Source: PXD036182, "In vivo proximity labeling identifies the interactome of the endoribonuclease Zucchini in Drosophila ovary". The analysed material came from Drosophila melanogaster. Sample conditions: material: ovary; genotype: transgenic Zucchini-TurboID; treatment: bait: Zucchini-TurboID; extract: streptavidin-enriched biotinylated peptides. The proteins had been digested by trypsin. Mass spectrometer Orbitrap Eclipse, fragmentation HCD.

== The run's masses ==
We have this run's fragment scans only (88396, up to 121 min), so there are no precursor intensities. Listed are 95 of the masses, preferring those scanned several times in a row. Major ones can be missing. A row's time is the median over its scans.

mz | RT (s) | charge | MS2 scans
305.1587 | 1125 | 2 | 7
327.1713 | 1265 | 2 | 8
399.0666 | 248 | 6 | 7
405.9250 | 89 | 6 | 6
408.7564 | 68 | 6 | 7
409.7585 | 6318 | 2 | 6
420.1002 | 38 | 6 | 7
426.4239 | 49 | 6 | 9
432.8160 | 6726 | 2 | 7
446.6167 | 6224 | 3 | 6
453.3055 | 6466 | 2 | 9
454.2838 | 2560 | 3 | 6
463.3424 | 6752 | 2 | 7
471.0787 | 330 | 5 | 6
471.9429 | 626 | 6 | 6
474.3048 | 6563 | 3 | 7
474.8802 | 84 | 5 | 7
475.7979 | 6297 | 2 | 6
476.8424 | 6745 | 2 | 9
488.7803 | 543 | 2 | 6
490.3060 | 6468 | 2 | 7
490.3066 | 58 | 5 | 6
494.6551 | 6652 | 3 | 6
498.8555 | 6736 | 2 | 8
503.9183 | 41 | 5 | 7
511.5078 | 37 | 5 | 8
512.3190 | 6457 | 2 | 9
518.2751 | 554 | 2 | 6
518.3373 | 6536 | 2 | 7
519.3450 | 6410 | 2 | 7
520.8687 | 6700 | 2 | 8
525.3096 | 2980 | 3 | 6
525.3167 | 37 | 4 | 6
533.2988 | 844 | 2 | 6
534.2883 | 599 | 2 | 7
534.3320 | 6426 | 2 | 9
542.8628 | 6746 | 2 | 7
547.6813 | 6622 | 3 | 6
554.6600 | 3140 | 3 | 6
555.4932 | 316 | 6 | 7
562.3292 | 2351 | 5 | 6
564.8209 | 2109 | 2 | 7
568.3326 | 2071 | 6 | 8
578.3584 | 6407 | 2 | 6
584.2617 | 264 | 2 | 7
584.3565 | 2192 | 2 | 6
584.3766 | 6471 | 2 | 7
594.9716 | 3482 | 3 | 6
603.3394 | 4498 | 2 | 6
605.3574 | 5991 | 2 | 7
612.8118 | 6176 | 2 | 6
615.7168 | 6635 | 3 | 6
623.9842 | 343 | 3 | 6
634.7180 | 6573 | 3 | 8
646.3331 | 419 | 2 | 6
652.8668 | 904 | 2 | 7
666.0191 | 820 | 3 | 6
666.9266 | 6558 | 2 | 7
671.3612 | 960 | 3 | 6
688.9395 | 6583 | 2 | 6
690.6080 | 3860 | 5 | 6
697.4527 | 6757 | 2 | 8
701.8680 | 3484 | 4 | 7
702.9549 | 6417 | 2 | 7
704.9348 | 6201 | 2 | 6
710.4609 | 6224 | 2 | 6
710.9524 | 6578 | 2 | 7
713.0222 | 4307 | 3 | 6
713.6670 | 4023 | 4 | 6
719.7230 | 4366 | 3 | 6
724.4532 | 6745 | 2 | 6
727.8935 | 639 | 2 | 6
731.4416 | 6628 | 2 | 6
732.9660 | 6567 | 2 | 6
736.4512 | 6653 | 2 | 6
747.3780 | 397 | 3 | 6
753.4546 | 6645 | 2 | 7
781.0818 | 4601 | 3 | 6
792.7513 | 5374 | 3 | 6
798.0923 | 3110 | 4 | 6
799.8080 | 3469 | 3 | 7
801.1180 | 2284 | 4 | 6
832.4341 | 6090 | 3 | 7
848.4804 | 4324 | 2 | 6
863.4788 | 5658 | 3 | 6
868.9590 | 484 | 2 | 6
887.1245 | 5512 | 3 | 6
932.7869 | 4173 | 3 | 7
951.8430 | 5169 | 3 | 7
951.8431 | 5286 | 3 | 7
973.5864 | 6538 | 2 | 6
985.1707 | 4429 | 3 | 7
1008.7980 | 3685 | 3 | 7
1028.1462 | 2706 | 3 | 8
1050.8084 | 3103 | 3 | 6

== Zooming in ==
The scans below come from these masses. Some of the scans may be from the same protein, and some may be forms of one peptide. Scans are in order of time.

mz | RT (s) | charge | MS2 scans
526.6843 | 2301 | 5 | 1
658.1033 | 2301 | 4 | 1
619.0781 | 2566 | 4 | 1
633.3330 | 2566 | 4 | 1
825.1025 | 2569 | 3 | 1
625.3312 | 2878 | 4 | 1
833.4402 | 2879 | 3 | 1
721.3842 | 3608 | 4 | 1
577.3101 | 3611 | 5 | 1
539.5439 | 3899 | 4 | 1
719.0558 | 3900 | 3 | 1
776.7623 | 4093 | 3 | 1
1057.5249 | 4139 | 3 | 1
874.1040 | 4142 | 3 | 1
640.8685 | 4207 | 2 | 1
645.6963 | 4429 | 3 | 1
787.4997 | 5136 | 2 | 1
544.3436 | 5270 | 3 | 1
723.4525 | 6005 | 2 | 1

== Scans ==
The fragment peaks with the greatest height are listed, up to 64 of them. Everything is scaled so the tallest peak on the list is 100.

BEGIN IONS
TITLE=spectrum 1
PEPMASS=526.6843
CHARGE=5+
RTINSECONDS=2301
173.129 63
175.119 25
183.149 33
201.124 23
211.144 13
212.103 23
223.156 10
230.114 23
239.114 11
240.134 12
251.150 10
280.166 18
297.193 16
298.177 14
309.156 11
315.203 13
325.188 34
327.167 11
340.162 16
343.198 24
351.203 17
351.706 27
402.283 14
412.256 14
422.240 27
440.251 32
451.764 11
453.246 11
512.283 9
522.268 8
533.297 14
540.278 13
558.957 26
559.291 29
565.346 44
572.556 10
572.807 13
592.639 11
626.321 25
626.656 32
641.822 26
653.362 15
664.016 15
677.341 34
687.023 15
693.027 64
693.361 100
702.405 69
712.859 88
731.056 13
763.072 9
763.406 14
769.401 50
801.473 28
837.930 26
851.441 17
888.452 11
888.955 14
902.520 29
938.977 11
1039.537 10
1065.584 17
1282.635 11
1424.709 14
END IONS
Best hit: AASLPISLTTHIAAGC[Carbamidomethyl]YTVHYVKR, 0.99
Annotated peaks: 175.119 y1, 402.283 y3, 565.346 y4, 702.405 y5, 351.706 y5++, 801.473 y6, 902.520 y7, 451.764 y7++, 1065.584 y8, 533.297 y8++, 1282.635 y10, 641.822 y10++, 677.341 y11++, 1424.709 y12, 712.859 y12++, 769.401 y13++, 837.930 y14++, 558.957 y14+++, 888.452 y15++, 592.639 y15+++, 938.977 y16++, 626.321 y16+++, 664.016 y17+++, 693.027 y18+++, 763.072 y20+++, 230.114 b3, 343.198 b4, 440.251 b5, 212.103 b3-H2O, 325.188 b4-H2O, 422.240 b5-H2O, 315.203 a4, 412.256 a5, 173.129 SL-CO internal, 183.149 LP-CO internal, 201.124 SL internal, 211.144 LP internal, 223.156 HI-CO internal, 239.114 TH internal, 251.150 HI internal, 280.166 SLP-H2O internal, 298.177 SLP internal, 340.162 TTH internal, 453.246 LTTH internal, 559.291 y14+++ 13C, 626.656 y16+++ 13C, 693.361 y18+++ 13C, 763.406 y20+++ 13C, 888.955 y15++ 13C

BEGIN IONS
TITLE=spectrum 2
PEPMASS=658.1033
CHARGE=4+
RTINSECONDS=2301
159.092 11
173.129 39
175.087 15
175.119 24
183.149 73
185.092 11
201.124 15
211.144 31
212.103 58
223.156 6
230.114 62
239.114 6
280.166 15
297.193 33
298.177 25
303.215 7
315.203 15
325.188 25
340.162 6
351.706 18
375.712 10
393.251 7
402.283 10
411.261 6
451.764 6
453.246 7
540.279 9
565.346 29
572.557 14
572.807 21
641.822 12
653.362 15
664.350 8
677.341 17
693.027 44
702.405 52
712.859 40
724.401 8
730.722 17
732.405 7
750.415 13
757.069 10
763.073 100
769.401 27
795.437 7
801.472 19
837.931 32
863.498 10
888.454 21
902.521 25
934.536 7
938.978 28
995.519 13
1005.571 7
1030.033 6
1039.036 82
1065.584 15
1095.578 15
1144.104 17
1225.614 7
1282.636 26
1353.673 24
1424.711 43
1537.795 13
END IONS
Same neutral mass as scan 1, at another charge and at about the same time. The peaks in common include scan 1's y12, y12++, y13++, y14++, y15++, y16++, y18+++ and y20+++.
Best hit: AASLPISLTTHIAAGC[Carbamidomethyl]YTVHYVKR, 0.99
Annotated peaks: 175.119 y1, 303.215 y2, 402.283 y3, 565.346 y4, 702.405 y5, 351.706 y5++, 801.472 y6, 902.521 y7, 451.764 y7++, 1065.584 y8, 1225.614 y9, 1282.636 y10, 641.822 y10++, 1353.673 y11, 677.341 y11++, 1424.711 y12, 712.859 y12++, 1537.795 y13, 769.401 y13++, 837.931 y14++, 888.454 y15++, 938.978 y16++, 995.519 y17++, 1039.036 y18++, 693.027 y18+++, 1095.578 y19++, 730.722 y19+++, 1144.104 y20++, 763.073 y20+++, 230.114 b3, 1030.033 y18-H2O++, 212.103 b3-H2O, 325.188 b4-H2O, 173.129 SL-CO internal, 183.149 LP-CO internal, 201.124 SL internal, 211.144 LP internal, 239.114 TH internal, 280.166 SLP-H2O internal, 298.177 SLP internal, 340.162 TTH internal, 411.261 SLPI internal, 453.246 LTTH internal

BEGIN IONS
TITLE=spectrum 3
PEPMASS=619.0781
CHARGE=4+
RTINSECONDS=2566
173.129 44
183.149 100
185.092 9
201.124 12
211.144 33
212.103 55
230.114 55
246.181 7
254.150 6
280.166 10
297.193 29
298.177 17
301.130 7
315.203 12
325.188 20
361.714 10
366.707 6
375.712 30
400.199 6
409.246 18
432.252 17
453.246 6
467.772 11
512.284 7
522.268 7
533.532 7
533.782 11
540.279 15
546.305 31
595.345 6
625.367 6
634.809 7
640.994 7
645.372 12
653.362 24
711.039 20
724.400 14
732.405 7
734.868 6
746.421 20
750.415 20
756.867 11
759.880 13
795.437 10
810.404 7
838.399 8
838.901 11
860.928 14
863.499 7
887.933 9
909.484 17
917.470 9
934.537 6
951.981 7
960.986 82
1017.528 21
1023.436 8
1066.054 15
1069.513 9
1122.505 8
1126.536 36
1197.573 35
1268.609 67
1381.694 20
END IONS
Against scan 2, the neutral mass is about 156.10 Da lighter. Shared peaks include that scan's b3. Shifted by that mass: scan 2's y3 to 246.181 (y2 here), y4 to 409.246 (y3 here), y5 to 546.305 (y4 here), y6 to 645.372 (y5 here), y7 to 746.421 (y6 here).
Best hit: AASLPISLTTHIAAGC[Carbamidomethyl]YTVHYVK, 0.99
Annotated peaks: 246.181 y2, 409.246 y3, 546.305 y4, 645.372 y5, 746.421 y6, 909.484 y7, 1069.513 y8, 1126.536 y9, 1197.573 y10, 1268.609 y11, 634.809 y11++, 1381.694 y12, 759.880 y13++, 810.404 y14++, 860.928 y15++, 917.470 y16++, 960.986 y17++, 640.994 y17+++, 1017.528 y18++, 1066.054 y19++, 711.039 y19+++, 230.114 b3, 951.981 y17-H2O++, 212.103 b3-H2O, 325.188 b4-H2O, 173.129 SL-CO internal, 183.149 LP-CO internal, 201.124 SL internal, 211.144 LP internal, 280.166 SLP-H2O internal, 298.177 SLP internal, 301.130 HY internal, 400.199 VHY internal, 453.246 LTTH internal

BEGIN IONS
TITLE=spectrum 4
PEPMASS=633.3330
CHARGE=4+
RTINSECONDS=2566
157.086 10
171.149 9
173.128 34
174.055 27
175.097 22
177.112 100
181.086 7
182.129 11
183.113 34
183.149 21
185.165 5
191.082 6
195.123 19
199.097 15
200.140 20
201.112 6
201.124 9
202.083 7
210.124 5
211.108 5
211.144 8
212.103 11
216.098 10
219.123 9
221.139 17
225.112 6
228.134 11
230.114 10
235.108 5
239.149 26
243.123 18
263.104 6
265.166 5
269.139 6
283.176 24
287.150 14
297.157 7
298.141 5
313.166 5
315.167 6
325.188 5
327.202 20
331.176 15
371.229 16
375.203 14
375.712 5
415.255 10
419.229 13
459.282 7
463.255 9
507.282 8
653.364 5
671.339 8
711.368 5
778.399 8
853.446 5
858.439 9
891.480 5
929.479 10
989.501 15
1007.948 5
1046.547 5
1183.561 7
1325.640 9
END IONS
Best hit: AASLPISLTTHIAAGC[Carbamidomethyl]YTVH[Carbamidomethyl]YVK, 0.30 or AASLPISLTTHIAAGC[Carbamidomethyl]YTVHYVK[Carbamidomethyl], 0.05
These differ only in where the modification sits.
Annotated peaks, assuming the first: 1183.561 y9, 1325.640 y11, 989.501 y17++, 230.114 b3, 212.103 b3-H2O, 325.188 b4-H2O

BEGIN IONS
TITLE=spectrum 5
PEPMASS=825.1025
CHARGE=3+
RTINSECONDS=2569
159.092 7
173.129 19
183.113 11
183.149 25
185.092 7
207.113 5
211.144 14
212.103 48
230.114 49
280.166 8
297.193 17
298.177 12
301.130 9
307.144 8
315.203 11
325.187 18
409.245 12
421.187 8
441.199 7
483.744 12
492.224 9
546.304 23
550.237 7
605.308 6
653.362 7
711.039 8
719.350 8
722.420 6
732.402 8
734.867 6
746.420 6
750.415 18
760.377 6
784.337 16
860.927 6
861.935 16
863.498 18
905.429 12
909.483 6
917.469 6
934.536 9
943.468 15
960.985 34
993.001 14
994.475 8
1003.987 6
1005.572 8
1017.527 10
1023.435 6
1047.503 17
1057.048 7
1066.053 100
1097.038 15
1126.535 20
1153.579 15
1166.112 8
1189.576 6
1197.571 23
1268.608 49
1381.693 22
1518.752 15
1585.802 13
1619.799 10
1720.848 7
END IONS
The same neutral mass as scan 3, at another charge and at about the same time. Recurring here: that scan's y10, y11, y12, y15++, y16++, y17++, y18++ and y19++.
Best hit: AASLPISLTTHIAAGC[Carbamidomethyl]YTVHYVK, 0.99
Annotated peaks: 409.245 y3, 546.304 y4, 746.420 y6, 909.483 y7, 1126.535 y9, 1197.571 y10, 1268.608 y11, 1381.693 y12, 1518.752 y13, 1619.799 y14, 1720.848 y15, 860.927 y15++, 917.469 y16++, 960.985 y17++, 1017.527 y18++, 1066.053 y19++, 1166.112 y21++, 230.114 b3, 1057.048 y19-H2O++, 212.103 b3-H2O, 325.187 b4-H2O, 183.149 LP-CO internal, 211.144 LP internal, 280.166 SLP-H2O internal, 298.177 SLP internal, 301.130 HY internal
Likely co-fragmented peptide: FSPNHSNPIIVSC[Carbamidomethyl]GWDRTVKVWNLANC[Carbamidomethyl]K/4 at m/z 825.66, with 307.144 y2, 421.187 y3, 492.224 y4, 605.308 y5, 719.350 y6, 784.337 b7, 905.429 y7, 994.475 b9

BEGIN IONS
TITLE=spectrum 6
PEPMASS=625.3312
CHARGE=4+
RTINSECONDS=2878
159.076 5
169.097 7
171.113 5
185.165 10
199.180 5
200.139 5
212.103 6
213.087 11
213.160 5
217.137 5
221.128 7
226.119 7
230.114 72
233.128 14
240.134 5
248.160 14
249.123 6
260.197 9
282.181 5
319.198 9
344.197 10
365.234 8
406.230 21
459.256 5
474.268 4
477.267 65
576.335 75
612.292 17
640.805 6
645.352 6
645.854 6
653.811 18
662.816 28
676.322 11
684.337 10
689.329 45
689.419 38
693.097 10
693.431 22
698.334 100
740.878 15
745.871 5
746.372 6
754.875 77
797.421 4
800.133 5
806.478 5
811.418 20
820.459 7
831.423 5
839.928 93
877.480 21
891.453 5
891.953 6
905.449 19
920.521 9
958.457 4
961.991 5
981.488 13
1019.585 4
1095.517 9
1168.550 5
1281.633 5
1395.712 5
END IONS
Best hit: AGNETVRETHQTALIGMLVASATK, 0.99
Annotated peaks: 248.160 y2, 319.198 y3, 406.230 y4, 477.267 y5, 576.335 y6, 689.419 y7, 820.459 y8, 877.480 y9, 958.457 b9, 1095.517 b10, 612.292 b11++, 662.816 b12++, 698.334 b13++, 754.875 b14++, 811.418 b15++, 839.928 b16++, 905.449 b17++, 961.991 b18++, 459.256 y5-H2O, 653.811 b12-H2O++, 689.329 b13-H2O++, 745.871 b14-H2O++, 831.423 b16-NH3++, 159.076 AS internal, 171.113 IG internal, 185.165 LV-CO internal, 212.103 QT-H2O internal, 213.160 LV internal, 230.114 QT internal, 344.197 MLV internal, 746.372 b14-H2O++ 13C

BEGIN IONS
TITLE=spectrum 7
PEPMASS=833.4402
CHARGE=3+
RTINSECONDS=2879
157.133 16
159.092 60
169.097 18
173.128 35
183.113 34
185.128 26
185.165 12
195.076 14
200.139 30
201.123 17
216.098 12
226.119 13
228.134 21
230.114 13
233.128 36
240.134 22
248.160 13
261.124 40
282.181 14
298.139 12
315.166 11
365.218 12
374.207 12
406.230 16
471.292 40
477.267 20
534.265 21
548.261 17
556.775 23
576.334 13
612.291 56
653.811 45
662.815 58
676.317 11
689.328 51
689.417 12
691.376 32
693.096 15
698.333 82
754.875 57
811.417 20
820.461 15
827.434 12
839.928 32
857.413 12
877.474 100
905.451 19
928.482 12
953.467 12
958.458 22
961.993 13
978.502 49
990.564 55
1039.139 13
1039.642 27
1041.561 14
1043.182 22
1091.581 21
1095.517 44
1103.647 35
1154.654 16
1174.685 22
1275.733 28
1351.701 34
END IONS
Same neutral mass as scan 6, in a different charge state and at about the same time. Shared peaks include scan 6's b18++, y2, y4, y5, y6, y7, y8 and y9.
Best hit: AGNETVRETHQTALIGMLVASATK, 0.99
Annotated peaks: 248.160 y2, 406.230 y4, 477.267 y5, 576.334 y6, 689.417 y7, 820.461 y8, 877.474 y9, 990.564 y10, 1103.647 y11, 1174.685 y12, 1275.733 y13, 857.413 b8, 958.458 b9, 1095.517 b10, 548.261 b10++, 612.291 b11++, 662.815 b12++, 698.333 b13++, 754.875 b14++, 811.417 b15++, 839.928 b16++, 905.451 b17++, 961.993 b18++, 653.811 b12-H2O++, 689.328 b13-H2O++, 827.434 prec-H2O+++, 173.128 TV-CO internal, 183.113 TV-H2O internal, 201.123 TV internal, 230.114 QT internal
Likely co-fragmented peptide: IAEPYITWGYPNLK/2 at m/z 832.94, with 185.128 b2, 471.292 y4, 691.376 y6, 978.502 y8, 1091.581 y9, 1351.701 y11

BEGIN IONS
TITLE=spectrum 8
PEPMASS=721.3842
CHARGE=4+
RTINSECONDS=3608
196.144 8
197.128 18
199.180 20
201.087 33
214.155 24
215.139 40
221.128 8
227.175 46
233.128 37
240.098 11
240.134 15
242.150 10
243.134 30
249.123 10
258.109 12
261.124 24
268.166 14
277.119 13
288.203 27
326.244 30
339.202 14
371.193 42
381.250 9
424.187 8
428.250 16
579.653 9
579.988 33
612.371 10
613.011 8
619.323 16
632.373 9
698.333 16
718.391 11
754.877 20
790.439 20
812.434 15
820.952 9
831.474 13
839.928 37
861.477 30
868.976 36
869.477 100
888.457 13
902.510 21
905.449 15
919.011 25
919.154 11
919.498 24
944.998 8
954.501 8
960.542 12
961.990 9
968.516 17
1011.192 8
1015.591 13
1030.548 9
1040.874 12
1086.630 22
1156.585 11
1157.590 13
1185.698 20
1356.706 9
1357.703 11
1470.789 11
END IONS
Compared with scan 7, the neutral mass is about 384.21 Da heavier. The peaks in common include that scan's b13++, b14++, b16++, b17++ and b18++. Moved by the same mass: scan 7's y2 to 632.373 (y5 here), y4 to 790.439 (y7 here), y5 to 861.477 (y8 here), y6 to 960.542 (y9 here).
Best hit: AGNETVRETHQTALIGMLVASATKDLR, 0.90
Annotated peaks: 288.203 y2, 632.373 y5, 790.439 y7, 861.477 y8, 960.542 y9, 698.333 b13++, 754.877 b14++, 839.928 b16++, 905.449 b17++, 961.990 b18++

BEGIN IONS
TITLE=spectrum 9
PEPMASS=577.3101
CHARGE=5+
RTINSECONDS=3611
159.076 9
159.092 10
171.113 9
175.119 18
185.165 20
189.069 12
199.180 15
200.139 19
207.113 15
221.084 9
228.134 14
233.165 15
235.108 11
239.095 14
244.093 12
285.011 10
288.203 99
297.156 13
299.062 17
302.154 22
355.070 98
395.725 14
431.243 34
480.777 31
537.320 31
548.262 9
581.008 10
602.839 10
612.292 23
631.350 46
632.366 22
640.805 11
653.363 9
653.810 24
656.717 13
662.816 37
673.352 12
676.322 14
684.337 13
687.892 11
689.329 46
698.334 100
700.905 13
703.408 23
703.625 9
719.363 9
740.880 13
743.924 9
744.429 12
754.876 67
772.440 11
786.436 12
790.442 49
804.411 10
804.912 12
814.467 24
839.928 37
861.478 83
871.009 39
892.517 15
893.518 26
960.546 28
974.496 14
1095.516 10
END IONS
Same neutral mass as scan 8, in a different charge state and at about the same time. The peaks in common include scan 8's b13++, b14++, b16++, y2, y5, y7, y8 and y9.
Best hit: AGNETVRETHQTALIGMLVASATKDLR, 0.99
Annotated peaks: 175.119 y1, 288.203 y2, 632.366 y5, 703.408 y6, 790.442 y7, 395.725 y7++, 861.478 y8, 431.243 y8++, 960.546 y9, 480.777 y9++, 537.320 y10++, 602.839 y11++, 631.350 y12++, 687.892 y13++, 744.429 y14++, 1095.516 b10, 548.262 b10++, 612.292 b11++, 662.816 b12++, 698.334 b13++, 754.876 b14++, 839.928 b16++, 653.810 b12-H2O++, 689.329 b13-H2O++, 159.076 AS internal, 171.113 IG internal, 189.069 GM internal, 244.093 NE internal, 302.154 IGM internal

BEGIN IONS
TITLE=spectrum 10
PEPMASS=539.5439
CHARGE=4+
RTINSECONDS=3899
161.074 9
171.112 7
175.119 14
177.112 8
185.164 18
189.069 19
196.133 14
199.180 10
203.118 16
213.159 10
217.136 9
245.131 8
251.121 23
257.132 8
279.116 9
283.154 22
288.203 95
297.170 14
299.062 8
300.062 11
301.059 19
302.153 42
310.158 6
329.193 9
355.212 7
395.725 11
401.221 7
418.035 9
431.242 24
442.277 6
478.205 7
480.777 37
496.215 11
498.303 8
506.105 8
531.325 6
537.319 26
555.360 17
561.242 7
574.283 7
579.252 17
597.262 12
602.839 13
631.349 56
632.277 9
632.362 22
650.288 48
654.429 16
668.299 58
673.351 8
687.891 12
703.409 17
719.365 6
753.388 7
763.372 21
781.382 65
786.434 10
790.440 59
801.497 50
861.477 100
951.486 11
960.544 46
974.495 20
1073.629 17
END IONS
Against scan 8, the neutral mass is about 727.36 Da lighter. Recurring here: that scan's y2, y7, y8 and y9.
Best hit: ETHQTALIGMLVASATKDLR, 0.99
Annotated peaks: 175.119 y1, 288.203 y2, 531.325 y4, 703.409 y6, 790.440 y7, 395.725 y7++, 861.477 y8, 431.242 y8++, 960.544 y9, 480.777 y9++, 1073.629 y10, 537.319 y10++, 602.839 y11++, 631.349 y12++, 687.891 y13++, 496.215 b4, 597.262 b5, 668.299 b6, 781.382 b7, 951.486 b9, 478.205 b4-H2O, 579.252 b5-H2O, 650.288 b6-H2O, 763.372 b7-H2O, 753.388 b15-H2O++, 161.074 GM-CO internal, 171.112 IG internal, 185.164 LV-CO internal, 189.069 GM internal, 213.159 LV internal, 217.136 ML-CO internal, 245.131 ML internal, 302.153 IGM internal, 401.221 GMLV internal

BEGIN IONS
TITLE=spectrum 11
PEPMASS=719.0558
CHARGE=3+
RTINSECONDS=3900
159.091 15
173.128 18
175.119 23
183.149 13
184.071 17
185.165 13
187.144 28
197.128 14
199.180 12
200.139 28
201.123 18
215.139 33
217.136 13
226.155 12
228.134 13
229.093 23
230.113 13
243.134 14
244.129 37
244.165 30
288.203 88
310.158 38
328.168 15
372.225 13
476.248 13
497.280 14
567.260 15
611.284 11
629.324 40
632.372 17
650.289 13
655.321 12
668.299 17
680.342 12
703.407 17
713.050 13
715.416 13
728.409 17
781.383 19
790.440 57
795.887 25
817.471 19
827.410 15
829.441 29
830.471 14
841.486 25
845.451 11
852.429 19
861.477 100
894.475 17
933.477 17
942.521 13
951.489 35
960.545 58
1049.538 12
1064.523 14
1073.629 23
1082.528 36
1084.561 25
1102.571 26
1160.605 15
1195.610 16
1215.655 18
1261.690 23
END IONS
Same neutral mass as scan 10, at another charge and at about the same time. Recurring here: that scan's b9, y1, y2, y6, y7, y8, y9 and y10.
Best hit: ETHQTALIGMLVASATKDLR, 0.99
Annotated peaks: 175.119 y1, 288.203 y2, 632.372 y5, 703.407 y6, 790.440 y7, 861.477 y8, 960.545 y9, 1073.629 y10, 1261.690 y12, 830.471 y16++, 668.299 b6, 781.383 b7, 951.489 b9, 476.248 b9++, 1082.528 b10, 1195.610 b11, 650.289 b6-H2O, 933.477 b9-H2O, 1064.523 b10-H2O, 713.050 prec-H2O+++, 230.113 QT internal, 244.129 KD internal

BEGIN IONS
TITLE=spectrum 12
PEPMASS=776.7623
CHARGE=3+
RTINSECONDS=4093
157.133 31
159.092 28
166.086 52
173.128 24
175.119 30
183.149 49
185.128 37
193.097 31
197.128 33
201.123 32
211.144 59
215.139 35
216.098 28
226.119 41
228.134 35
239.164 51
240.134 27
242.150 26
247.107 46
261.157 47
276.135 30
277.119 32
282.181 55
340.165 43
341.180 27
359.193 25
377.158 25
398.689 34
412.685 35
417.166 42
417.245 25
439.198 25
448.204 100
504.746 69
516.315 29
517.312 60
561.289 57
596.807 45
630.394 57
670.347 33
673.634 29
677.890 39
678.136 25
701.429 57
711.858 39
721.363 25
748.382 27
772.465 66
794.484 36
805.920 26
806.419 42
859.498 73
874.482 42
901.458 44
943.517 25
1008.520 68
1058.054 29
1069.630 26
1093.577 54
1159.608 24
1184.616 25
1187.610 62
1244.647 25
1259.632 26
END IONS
Best hit: VGEFITHFGITGPLSAAIVATAR, 0.90
Annotated peaks: 175.119 y1, 517.312 y5, 630.394 y6, 701.429 y7, 772.465 y8, 859.498 y9, 1069.630 y11, 1259.632 b12, 1184.616 b11-H2O

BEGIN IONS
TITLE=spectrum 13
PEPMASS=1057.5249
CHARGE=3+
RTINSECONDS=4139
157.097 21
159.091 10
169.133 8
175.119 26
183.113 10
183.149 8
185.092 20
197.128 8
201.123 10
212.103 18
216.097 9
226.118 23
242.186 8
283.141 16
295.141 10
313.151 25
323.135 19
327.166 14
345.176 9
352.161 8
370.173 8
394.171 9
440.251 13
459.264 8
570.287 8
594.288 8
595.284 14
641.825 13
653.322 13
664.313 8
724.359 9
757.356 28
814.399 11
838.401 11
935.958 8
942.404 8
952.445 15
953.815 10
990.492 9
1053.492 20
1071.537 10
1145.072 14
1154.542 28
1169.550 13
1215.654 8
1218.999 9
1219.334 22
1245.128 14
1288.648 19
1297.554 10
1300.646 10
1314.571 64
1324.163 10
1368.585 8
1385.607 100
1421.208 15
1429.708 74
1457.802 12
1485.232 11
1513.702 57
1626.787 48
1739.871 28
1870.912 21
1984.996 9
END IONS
Best hit: SPQPNASSLFGTLMILKAC[Carbamidomethyl]TTNNASYIDR, 0.99
Annotated peaks: 175.119 y1, 653.322 y5, 327.166 y5++, 724.359 y6, 838.401 y7, 952.445 y8, 1053.492 y9, 1154.542 y10, 1314.571 y11, 1385.607 y12, 1513.702 y13, 757.356 y13++, 1626.787 y14, 1739.871 y15, 1870.912 y16, 935.958 y16++, 1071.537 y19++, 1145.072 y20++, 1245.128 y22++, 1288.648 y23++, 1324.163 y24++, 1429.708 y26++, 185.092 b2, 313.151 b3, 595.284 b6, 1300.646 b13, 1297.554 y11-NH3, 1368.585 y12-NH3, 1421.208 y26-NH3++, 1485.232 y27-NH3++, 295.141 b3-H2O, 1169.550 b12-H2O, 157.097 a2, 183.113 SL-H2O internal, 201.123 SL internal, 212.103 PN internal, 216.097 TN internal, 226.118 PQ internal, 242.186 LK internal, 283.141 PNA internal, 370.173 PNAS internal, 459.264 TLMI internal, 570.287 PNASSL internal

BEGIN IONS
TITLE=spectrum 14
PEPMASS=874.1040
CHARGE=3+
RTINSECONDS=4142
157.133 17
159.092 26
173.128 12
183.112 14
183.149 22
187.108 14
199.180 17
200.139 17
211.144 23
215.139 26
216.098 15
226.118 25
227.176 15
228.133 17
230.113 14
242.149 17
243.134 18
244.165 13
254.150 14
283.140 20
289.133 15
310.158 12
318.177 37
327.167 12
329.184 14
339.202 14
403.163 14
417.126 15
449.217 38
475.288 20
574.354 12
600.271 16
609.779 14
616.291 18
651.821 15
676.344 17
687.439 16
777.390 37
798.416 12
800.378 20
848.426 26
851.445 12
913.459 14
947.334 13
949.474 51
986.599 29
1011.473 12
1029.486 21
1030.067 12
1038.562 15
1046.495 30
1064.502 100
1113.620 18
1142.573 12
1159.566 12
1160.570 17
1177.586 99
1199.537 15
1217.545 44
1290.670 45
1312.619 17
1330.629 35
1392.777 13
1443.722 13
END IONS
Best hit: ELC[Carbamidomethyl]KPGIAC[Carbamidomethyl]MGIILDTATNIMGNK, 0.99
Annotated peaks: 318.177 y3, 449.217 y4, 676.344 y6, 777.390 y7, 848.426 y8, 949.474 y9, 1064.502 y10, 1177.586 y11, 1290.670 y12, 243.134 b2, 403.163 b3, 798.416 b7, 1029.486 b9, 1217.545 b11, 1330.629 b12, 1443.722 b13, 1046.495 y10-H2O, 1159.566 y11-H2O, 1160.570 y11-NH3, 851.445 b8-H2O, 1011.473 b9-H2O, 1199.537 b11-H2O, 600.271 b11-H2O++, 1312.619 b12-H2O, 913.459 b17-H2O++, 215.139 a2, 199.180 II-CO internal, 200.139 NI-CO internal, 216.098 TN internal, 227.176 II internal, 228.133 NI internal, 242.149 GIA internal, 289.133 C[Carbamidomethyl]K internal, 329.184 TNI internal, 339.202 PGIA internal

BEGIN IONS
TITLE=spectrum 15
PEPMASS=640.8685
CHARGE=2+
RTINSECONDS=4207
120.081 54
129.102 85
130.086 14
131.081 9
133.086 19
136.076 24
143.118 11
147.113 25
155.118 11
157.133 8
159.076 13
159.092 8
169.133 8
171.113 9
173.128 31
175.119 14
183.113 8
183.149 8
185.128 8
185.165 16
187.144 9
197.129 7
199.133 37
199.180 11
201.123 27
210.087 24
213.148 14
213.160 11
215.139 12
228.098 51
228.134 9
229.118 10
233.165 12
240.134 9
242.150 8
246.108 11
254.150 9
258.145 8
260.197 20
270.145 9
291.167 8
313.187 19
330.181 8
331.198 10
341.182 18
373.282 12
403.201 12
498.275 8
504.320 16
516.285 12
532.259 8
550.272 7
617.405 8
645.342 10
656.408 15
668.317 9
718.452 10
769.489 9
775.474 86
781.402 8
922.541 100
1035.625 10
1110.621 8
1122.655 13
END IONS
Best hit: ASSLFGTLMILK, 0.99
Annotated peaks: 147.113 y1, 260.197 y2, 373.282 y3, 504.320 y4, 617.405 y5, 718.452 y6, 775.474 y7, 922.541 y8, 1035.625 y9, 1122.655 y10, 159.076 b2, 246.108 b3, 129.102 y1-H2O, 130.086 y1-NH3, 228.098 b3-H2O, 341.182 b4-H2O, 131.081 a2, 173.128 SL-CO internal, 183.113 SL-H2O internal, 187.144 TL-CO internal, 197.129 TL-H2O internal, 201.123 SL internal, 215.139 TL internal, 403.201 GTLM internal, 120.081 F immonium

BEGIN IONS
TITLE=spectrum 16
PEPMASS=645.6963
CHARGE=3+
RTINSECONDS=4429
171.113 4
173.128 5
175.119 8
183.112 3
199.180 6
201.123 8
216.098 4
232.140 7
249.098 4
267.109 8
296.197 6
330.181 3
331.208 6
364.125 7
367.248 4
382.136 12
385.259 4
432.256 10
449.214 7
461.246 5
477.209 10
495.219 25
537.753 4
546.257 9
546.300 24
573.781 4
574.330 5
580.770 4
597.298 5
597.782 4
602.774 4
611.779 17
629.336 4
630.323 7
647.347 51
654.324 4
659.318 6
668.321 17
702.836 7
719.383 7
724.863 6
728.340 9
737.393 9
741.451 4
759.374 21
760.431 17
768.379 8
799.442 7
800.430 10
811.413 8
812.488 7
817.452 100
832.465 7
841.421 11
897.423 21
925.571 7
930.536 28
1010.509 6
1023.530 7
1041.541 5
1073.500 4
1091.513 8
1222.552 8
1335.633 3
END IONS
Best hit: KITLAVDALIC[Carbamidomethyl]YLQASR, 0.90
Annotated peaks: 175.119 y1, 461.246 y4, 574.330 y5, 737.393 y6, 897.423 y7, 449.214 y7++, 1010.509 y8, 741.451 b7, 812.488 b8, 925.571 b9, 719.383 y6-H2O
Likely co-fragmented peptide: EHDIPKNDAAMLLSIIGITNTVGR/4 at m/z 645.35, with 232.140 y2, 267.109 b2, 331.208 y3, 382.136 b3, 432.256 y4, 495.219 b4, 546.300 y5, 647.347 y6, 760.431 y7, 817.452 y8, 930.536 y9, 1091.513 b10, 1222.552 b11, 1335.633 b12

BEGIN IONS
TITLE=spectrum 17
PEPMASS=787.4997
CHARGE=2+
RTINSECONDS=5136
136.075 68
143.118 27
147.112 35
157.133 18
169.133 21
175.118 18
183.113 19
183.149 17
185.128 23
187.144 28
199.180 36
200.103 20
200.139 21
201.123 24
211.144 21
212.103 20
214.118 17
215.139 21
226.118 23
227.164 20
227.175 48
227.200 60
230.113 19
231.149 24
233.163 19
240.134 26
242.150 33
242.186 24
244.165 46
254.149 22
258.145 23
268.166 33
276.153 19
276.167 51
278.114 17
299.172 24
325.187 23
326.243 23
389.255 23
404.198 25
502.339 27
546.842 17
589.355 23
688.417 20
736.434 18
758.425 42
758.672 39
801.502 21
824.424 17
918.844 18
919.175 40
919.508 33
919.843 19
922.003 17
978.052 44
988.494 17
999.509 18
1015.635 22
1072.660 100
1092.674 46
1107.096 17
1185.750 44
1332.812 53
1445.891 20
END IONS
Best hit: KLFIGTILVSLIEK, 0.99
Annotated peaks: 147.112 y1, 276.153 y2, 589.355 y5, 688.417 y6, 801.502 y7, 1015.635 y9, 1332.812 y12, 1445.891 y13, 242.186 b2, 389.255 b3, 502.339 b4, 1072.660 b10, 1185.750 b11, 258.145 y2-H2O, 326.243 ILV internal

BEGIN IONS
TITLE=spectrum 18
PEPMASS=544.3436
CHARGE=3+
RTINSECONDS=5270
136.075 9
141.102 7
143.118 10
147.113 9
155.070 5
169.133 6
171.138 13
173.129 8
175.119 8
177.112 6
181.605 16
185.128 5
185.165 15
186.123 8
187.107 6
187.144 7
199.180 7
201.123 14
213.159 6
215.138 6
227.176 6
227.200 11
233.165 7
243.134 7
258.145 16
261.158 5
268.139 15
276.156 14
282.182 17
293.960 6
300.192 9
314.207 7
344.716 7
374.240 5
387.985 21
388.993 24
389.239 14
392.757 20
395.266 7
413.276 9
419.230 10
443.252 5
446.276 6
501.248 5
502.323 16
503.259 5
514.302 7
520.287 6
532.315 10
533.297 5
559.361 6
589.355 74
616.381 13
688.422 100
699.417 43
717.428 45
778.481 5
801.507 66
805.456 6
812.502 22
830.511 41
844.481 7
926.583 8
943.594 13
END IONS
Relative to scan 17, this peptide measures about 57.02 Da heavier. Recurring here: that scan's y1, y2, y5, y6 and y7. Moved by the same mass: that scan's b3 to 446.276, b4 to 559.361.
Best hit: [Carbamidomethyl]-KLFIGTILVSLIEK, 0.70 or K[Carbamidomethyl]LFIGTILVSLIEK, 0.20
These differ only in where the modification sits.
Annotated peaks, assuming the first: 147.113 y1, 276.156 y2, 389.239 y3, 502.323 y4, 589.355 y5, 688.422 y6, 344.716 y6++, 801.507 y7, 186.123 b1, 446.276 b3, 559.361 b4, 616.381 b5, 717.428 b6, 830.511 b7, 943.594 b8, 258.145 y2-H2O, 282.182 b2-NH3, 141.102 b2-H2O++, 699.417 b6-H2O, 812.502 b7-H2O, 173.129 SL-CO internal, 185.165 LV-CO internal, 187.107 VS internal, 187.144 TI-CO internal, 199.180 IL-CO internal, 201.123 SL internal, 213.159 LV internal, 215.138 TI internal, 227.176 IL internal, 233.165 LF-CO internal, 243.134 IE internal, 261.158 LF internal, 300.192 LVS internal, 314.207 SLI internal, 413.276 ILVS internal, 419.230 FIGT internal, 443.252 SLIE internal

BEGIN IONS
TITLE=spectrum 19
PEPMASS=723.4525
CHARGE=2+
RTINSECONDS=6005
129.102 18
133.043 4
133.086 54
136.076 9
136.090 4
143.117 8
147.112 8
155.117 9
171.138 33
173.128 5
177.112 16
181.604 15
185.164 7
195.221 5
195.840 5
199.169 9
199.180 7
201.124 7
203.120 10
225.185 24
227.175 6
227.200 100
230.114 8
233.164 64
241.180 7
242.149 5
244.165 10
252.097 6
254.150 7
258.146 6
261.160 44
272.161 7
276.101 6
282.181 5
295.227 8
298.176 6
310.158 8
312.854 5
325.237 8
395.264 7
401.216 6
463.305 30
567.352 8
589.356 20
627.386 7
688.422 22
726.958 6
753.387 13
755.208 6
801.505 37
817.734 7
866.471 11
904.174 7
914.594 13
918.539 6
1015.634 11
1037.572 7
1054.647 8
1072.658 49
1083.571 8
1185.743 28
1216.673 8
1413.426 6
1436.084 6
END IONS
Relative to scan 17, this peptide measures about 128.09 Da lighter. Shared peaks include that scan's y1, y5, y6, y7 and y9. Moved by the same mass: scan 17's b3 to 261.160 (b2 here).
Best hit: LFIGTILVSLIEK, 0.99
Annotated peaks: 147.112 y1, 589.356 y5, 688.422 y6, 801.505 y7, 914.594 y8, 1015.634 y9, 1072.658 y10, 1185.743 y11, 261.160 b2, 129.102 y1-H2O, 258.146 y2-H2O, 1054.647 y10-H2O, 627.386 b6-H2O, 233.164 a2, 254.150 IGT-H2O internal, 272.161 IGT internal

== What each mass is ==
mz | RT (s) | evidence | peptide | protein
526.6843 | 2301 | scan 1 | AASLPISLTTHIAAGC[Carbamidomethyl]YTVHYVKR | Tecr
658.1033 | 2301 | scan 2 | AASLPISLTTHIAAGC[Carbamidomethyl]YTVHYVKR | Tecr
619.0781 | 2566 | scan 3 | AASLPISLTTHIAAGC[Carbamidomethyl]YTVHYVK | Tecr
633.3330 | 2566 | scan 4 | AASLPISLTTHIAAGC[Carbamidomethyl]YTVH[Carbamidomethyl]YVK (only a guess) | Tecr, if the peptide is right
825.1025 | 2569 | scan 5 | AASLPISLTTHIAAGC[Carbamidomethyl]YTVHYVK | Tecr
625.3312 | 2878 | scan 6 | AGNETVRETHQTALIGMLVASATK | Nipped-A
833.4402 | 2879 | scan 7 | AGNETVRETHQTALIGMLVASATK | Nipped-A
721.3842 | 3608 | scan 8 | AGNETVRETHQTALIGMLVASATKDLR | Nipped-A
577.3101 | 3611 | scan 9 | AGNETVRETHQTALIGMLVASATKDLR | Nipped-A
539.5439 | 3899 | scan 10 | ETHQTALIGMLVASATKDLR | Nipped-A
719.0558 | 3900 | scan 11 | ETHQTALIGMLVASATKDLR | Nipped-A
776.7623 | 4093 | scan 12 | VGEFITHFGITGPLSAAIVATAR | Nipped-A
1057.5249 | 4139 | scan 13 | SPQPNASSLFGTLMILKAC[Carbamidomethyl]TTNNASYIDR | Nipped-A
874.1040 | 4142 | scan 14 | ELC[Carbamidomethyl]KPGIAC[Carbamidomethyl]MGIILDTATNIMGNK | Nipped-A
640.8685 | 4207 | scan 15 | ASSLFGTLMILK | Nipped-A
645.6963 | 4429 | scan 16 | KITLAVDALIC[Carbamidomethyl]YLQASR | Nipped-A
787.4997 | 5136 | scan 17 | KLFIGTILVSLIEK | Nipped-A
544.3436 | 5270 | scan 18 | [Carbamidomethyl]-KLFIGTILVSLIEK (site uncertain) | Nipped-A
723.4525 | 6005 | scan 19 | LFIGTILVSLIEK | Nipped-A

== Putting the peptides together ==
- Scans 1, 2, 3 and 5: 2 peptides of very-long-chain enoyl-CoA reductase (Tecr, Q95R45). These scans cover residues 118-141 of its 306 residues. Scan 4 may belong here too.
- Scans 6, 7, 8, 9, 10, 11, 12, 13, 14, 15, 16, 17, 18 and 19: 10 peptides of Transcription-associated protein 1 (Nipped-A, Q8I8U7). These scans cover residues 974-1000, 1056-1079, 2178-2206, 2266-2279, 3070-3086 and 3664-3686 of its 3790 residues.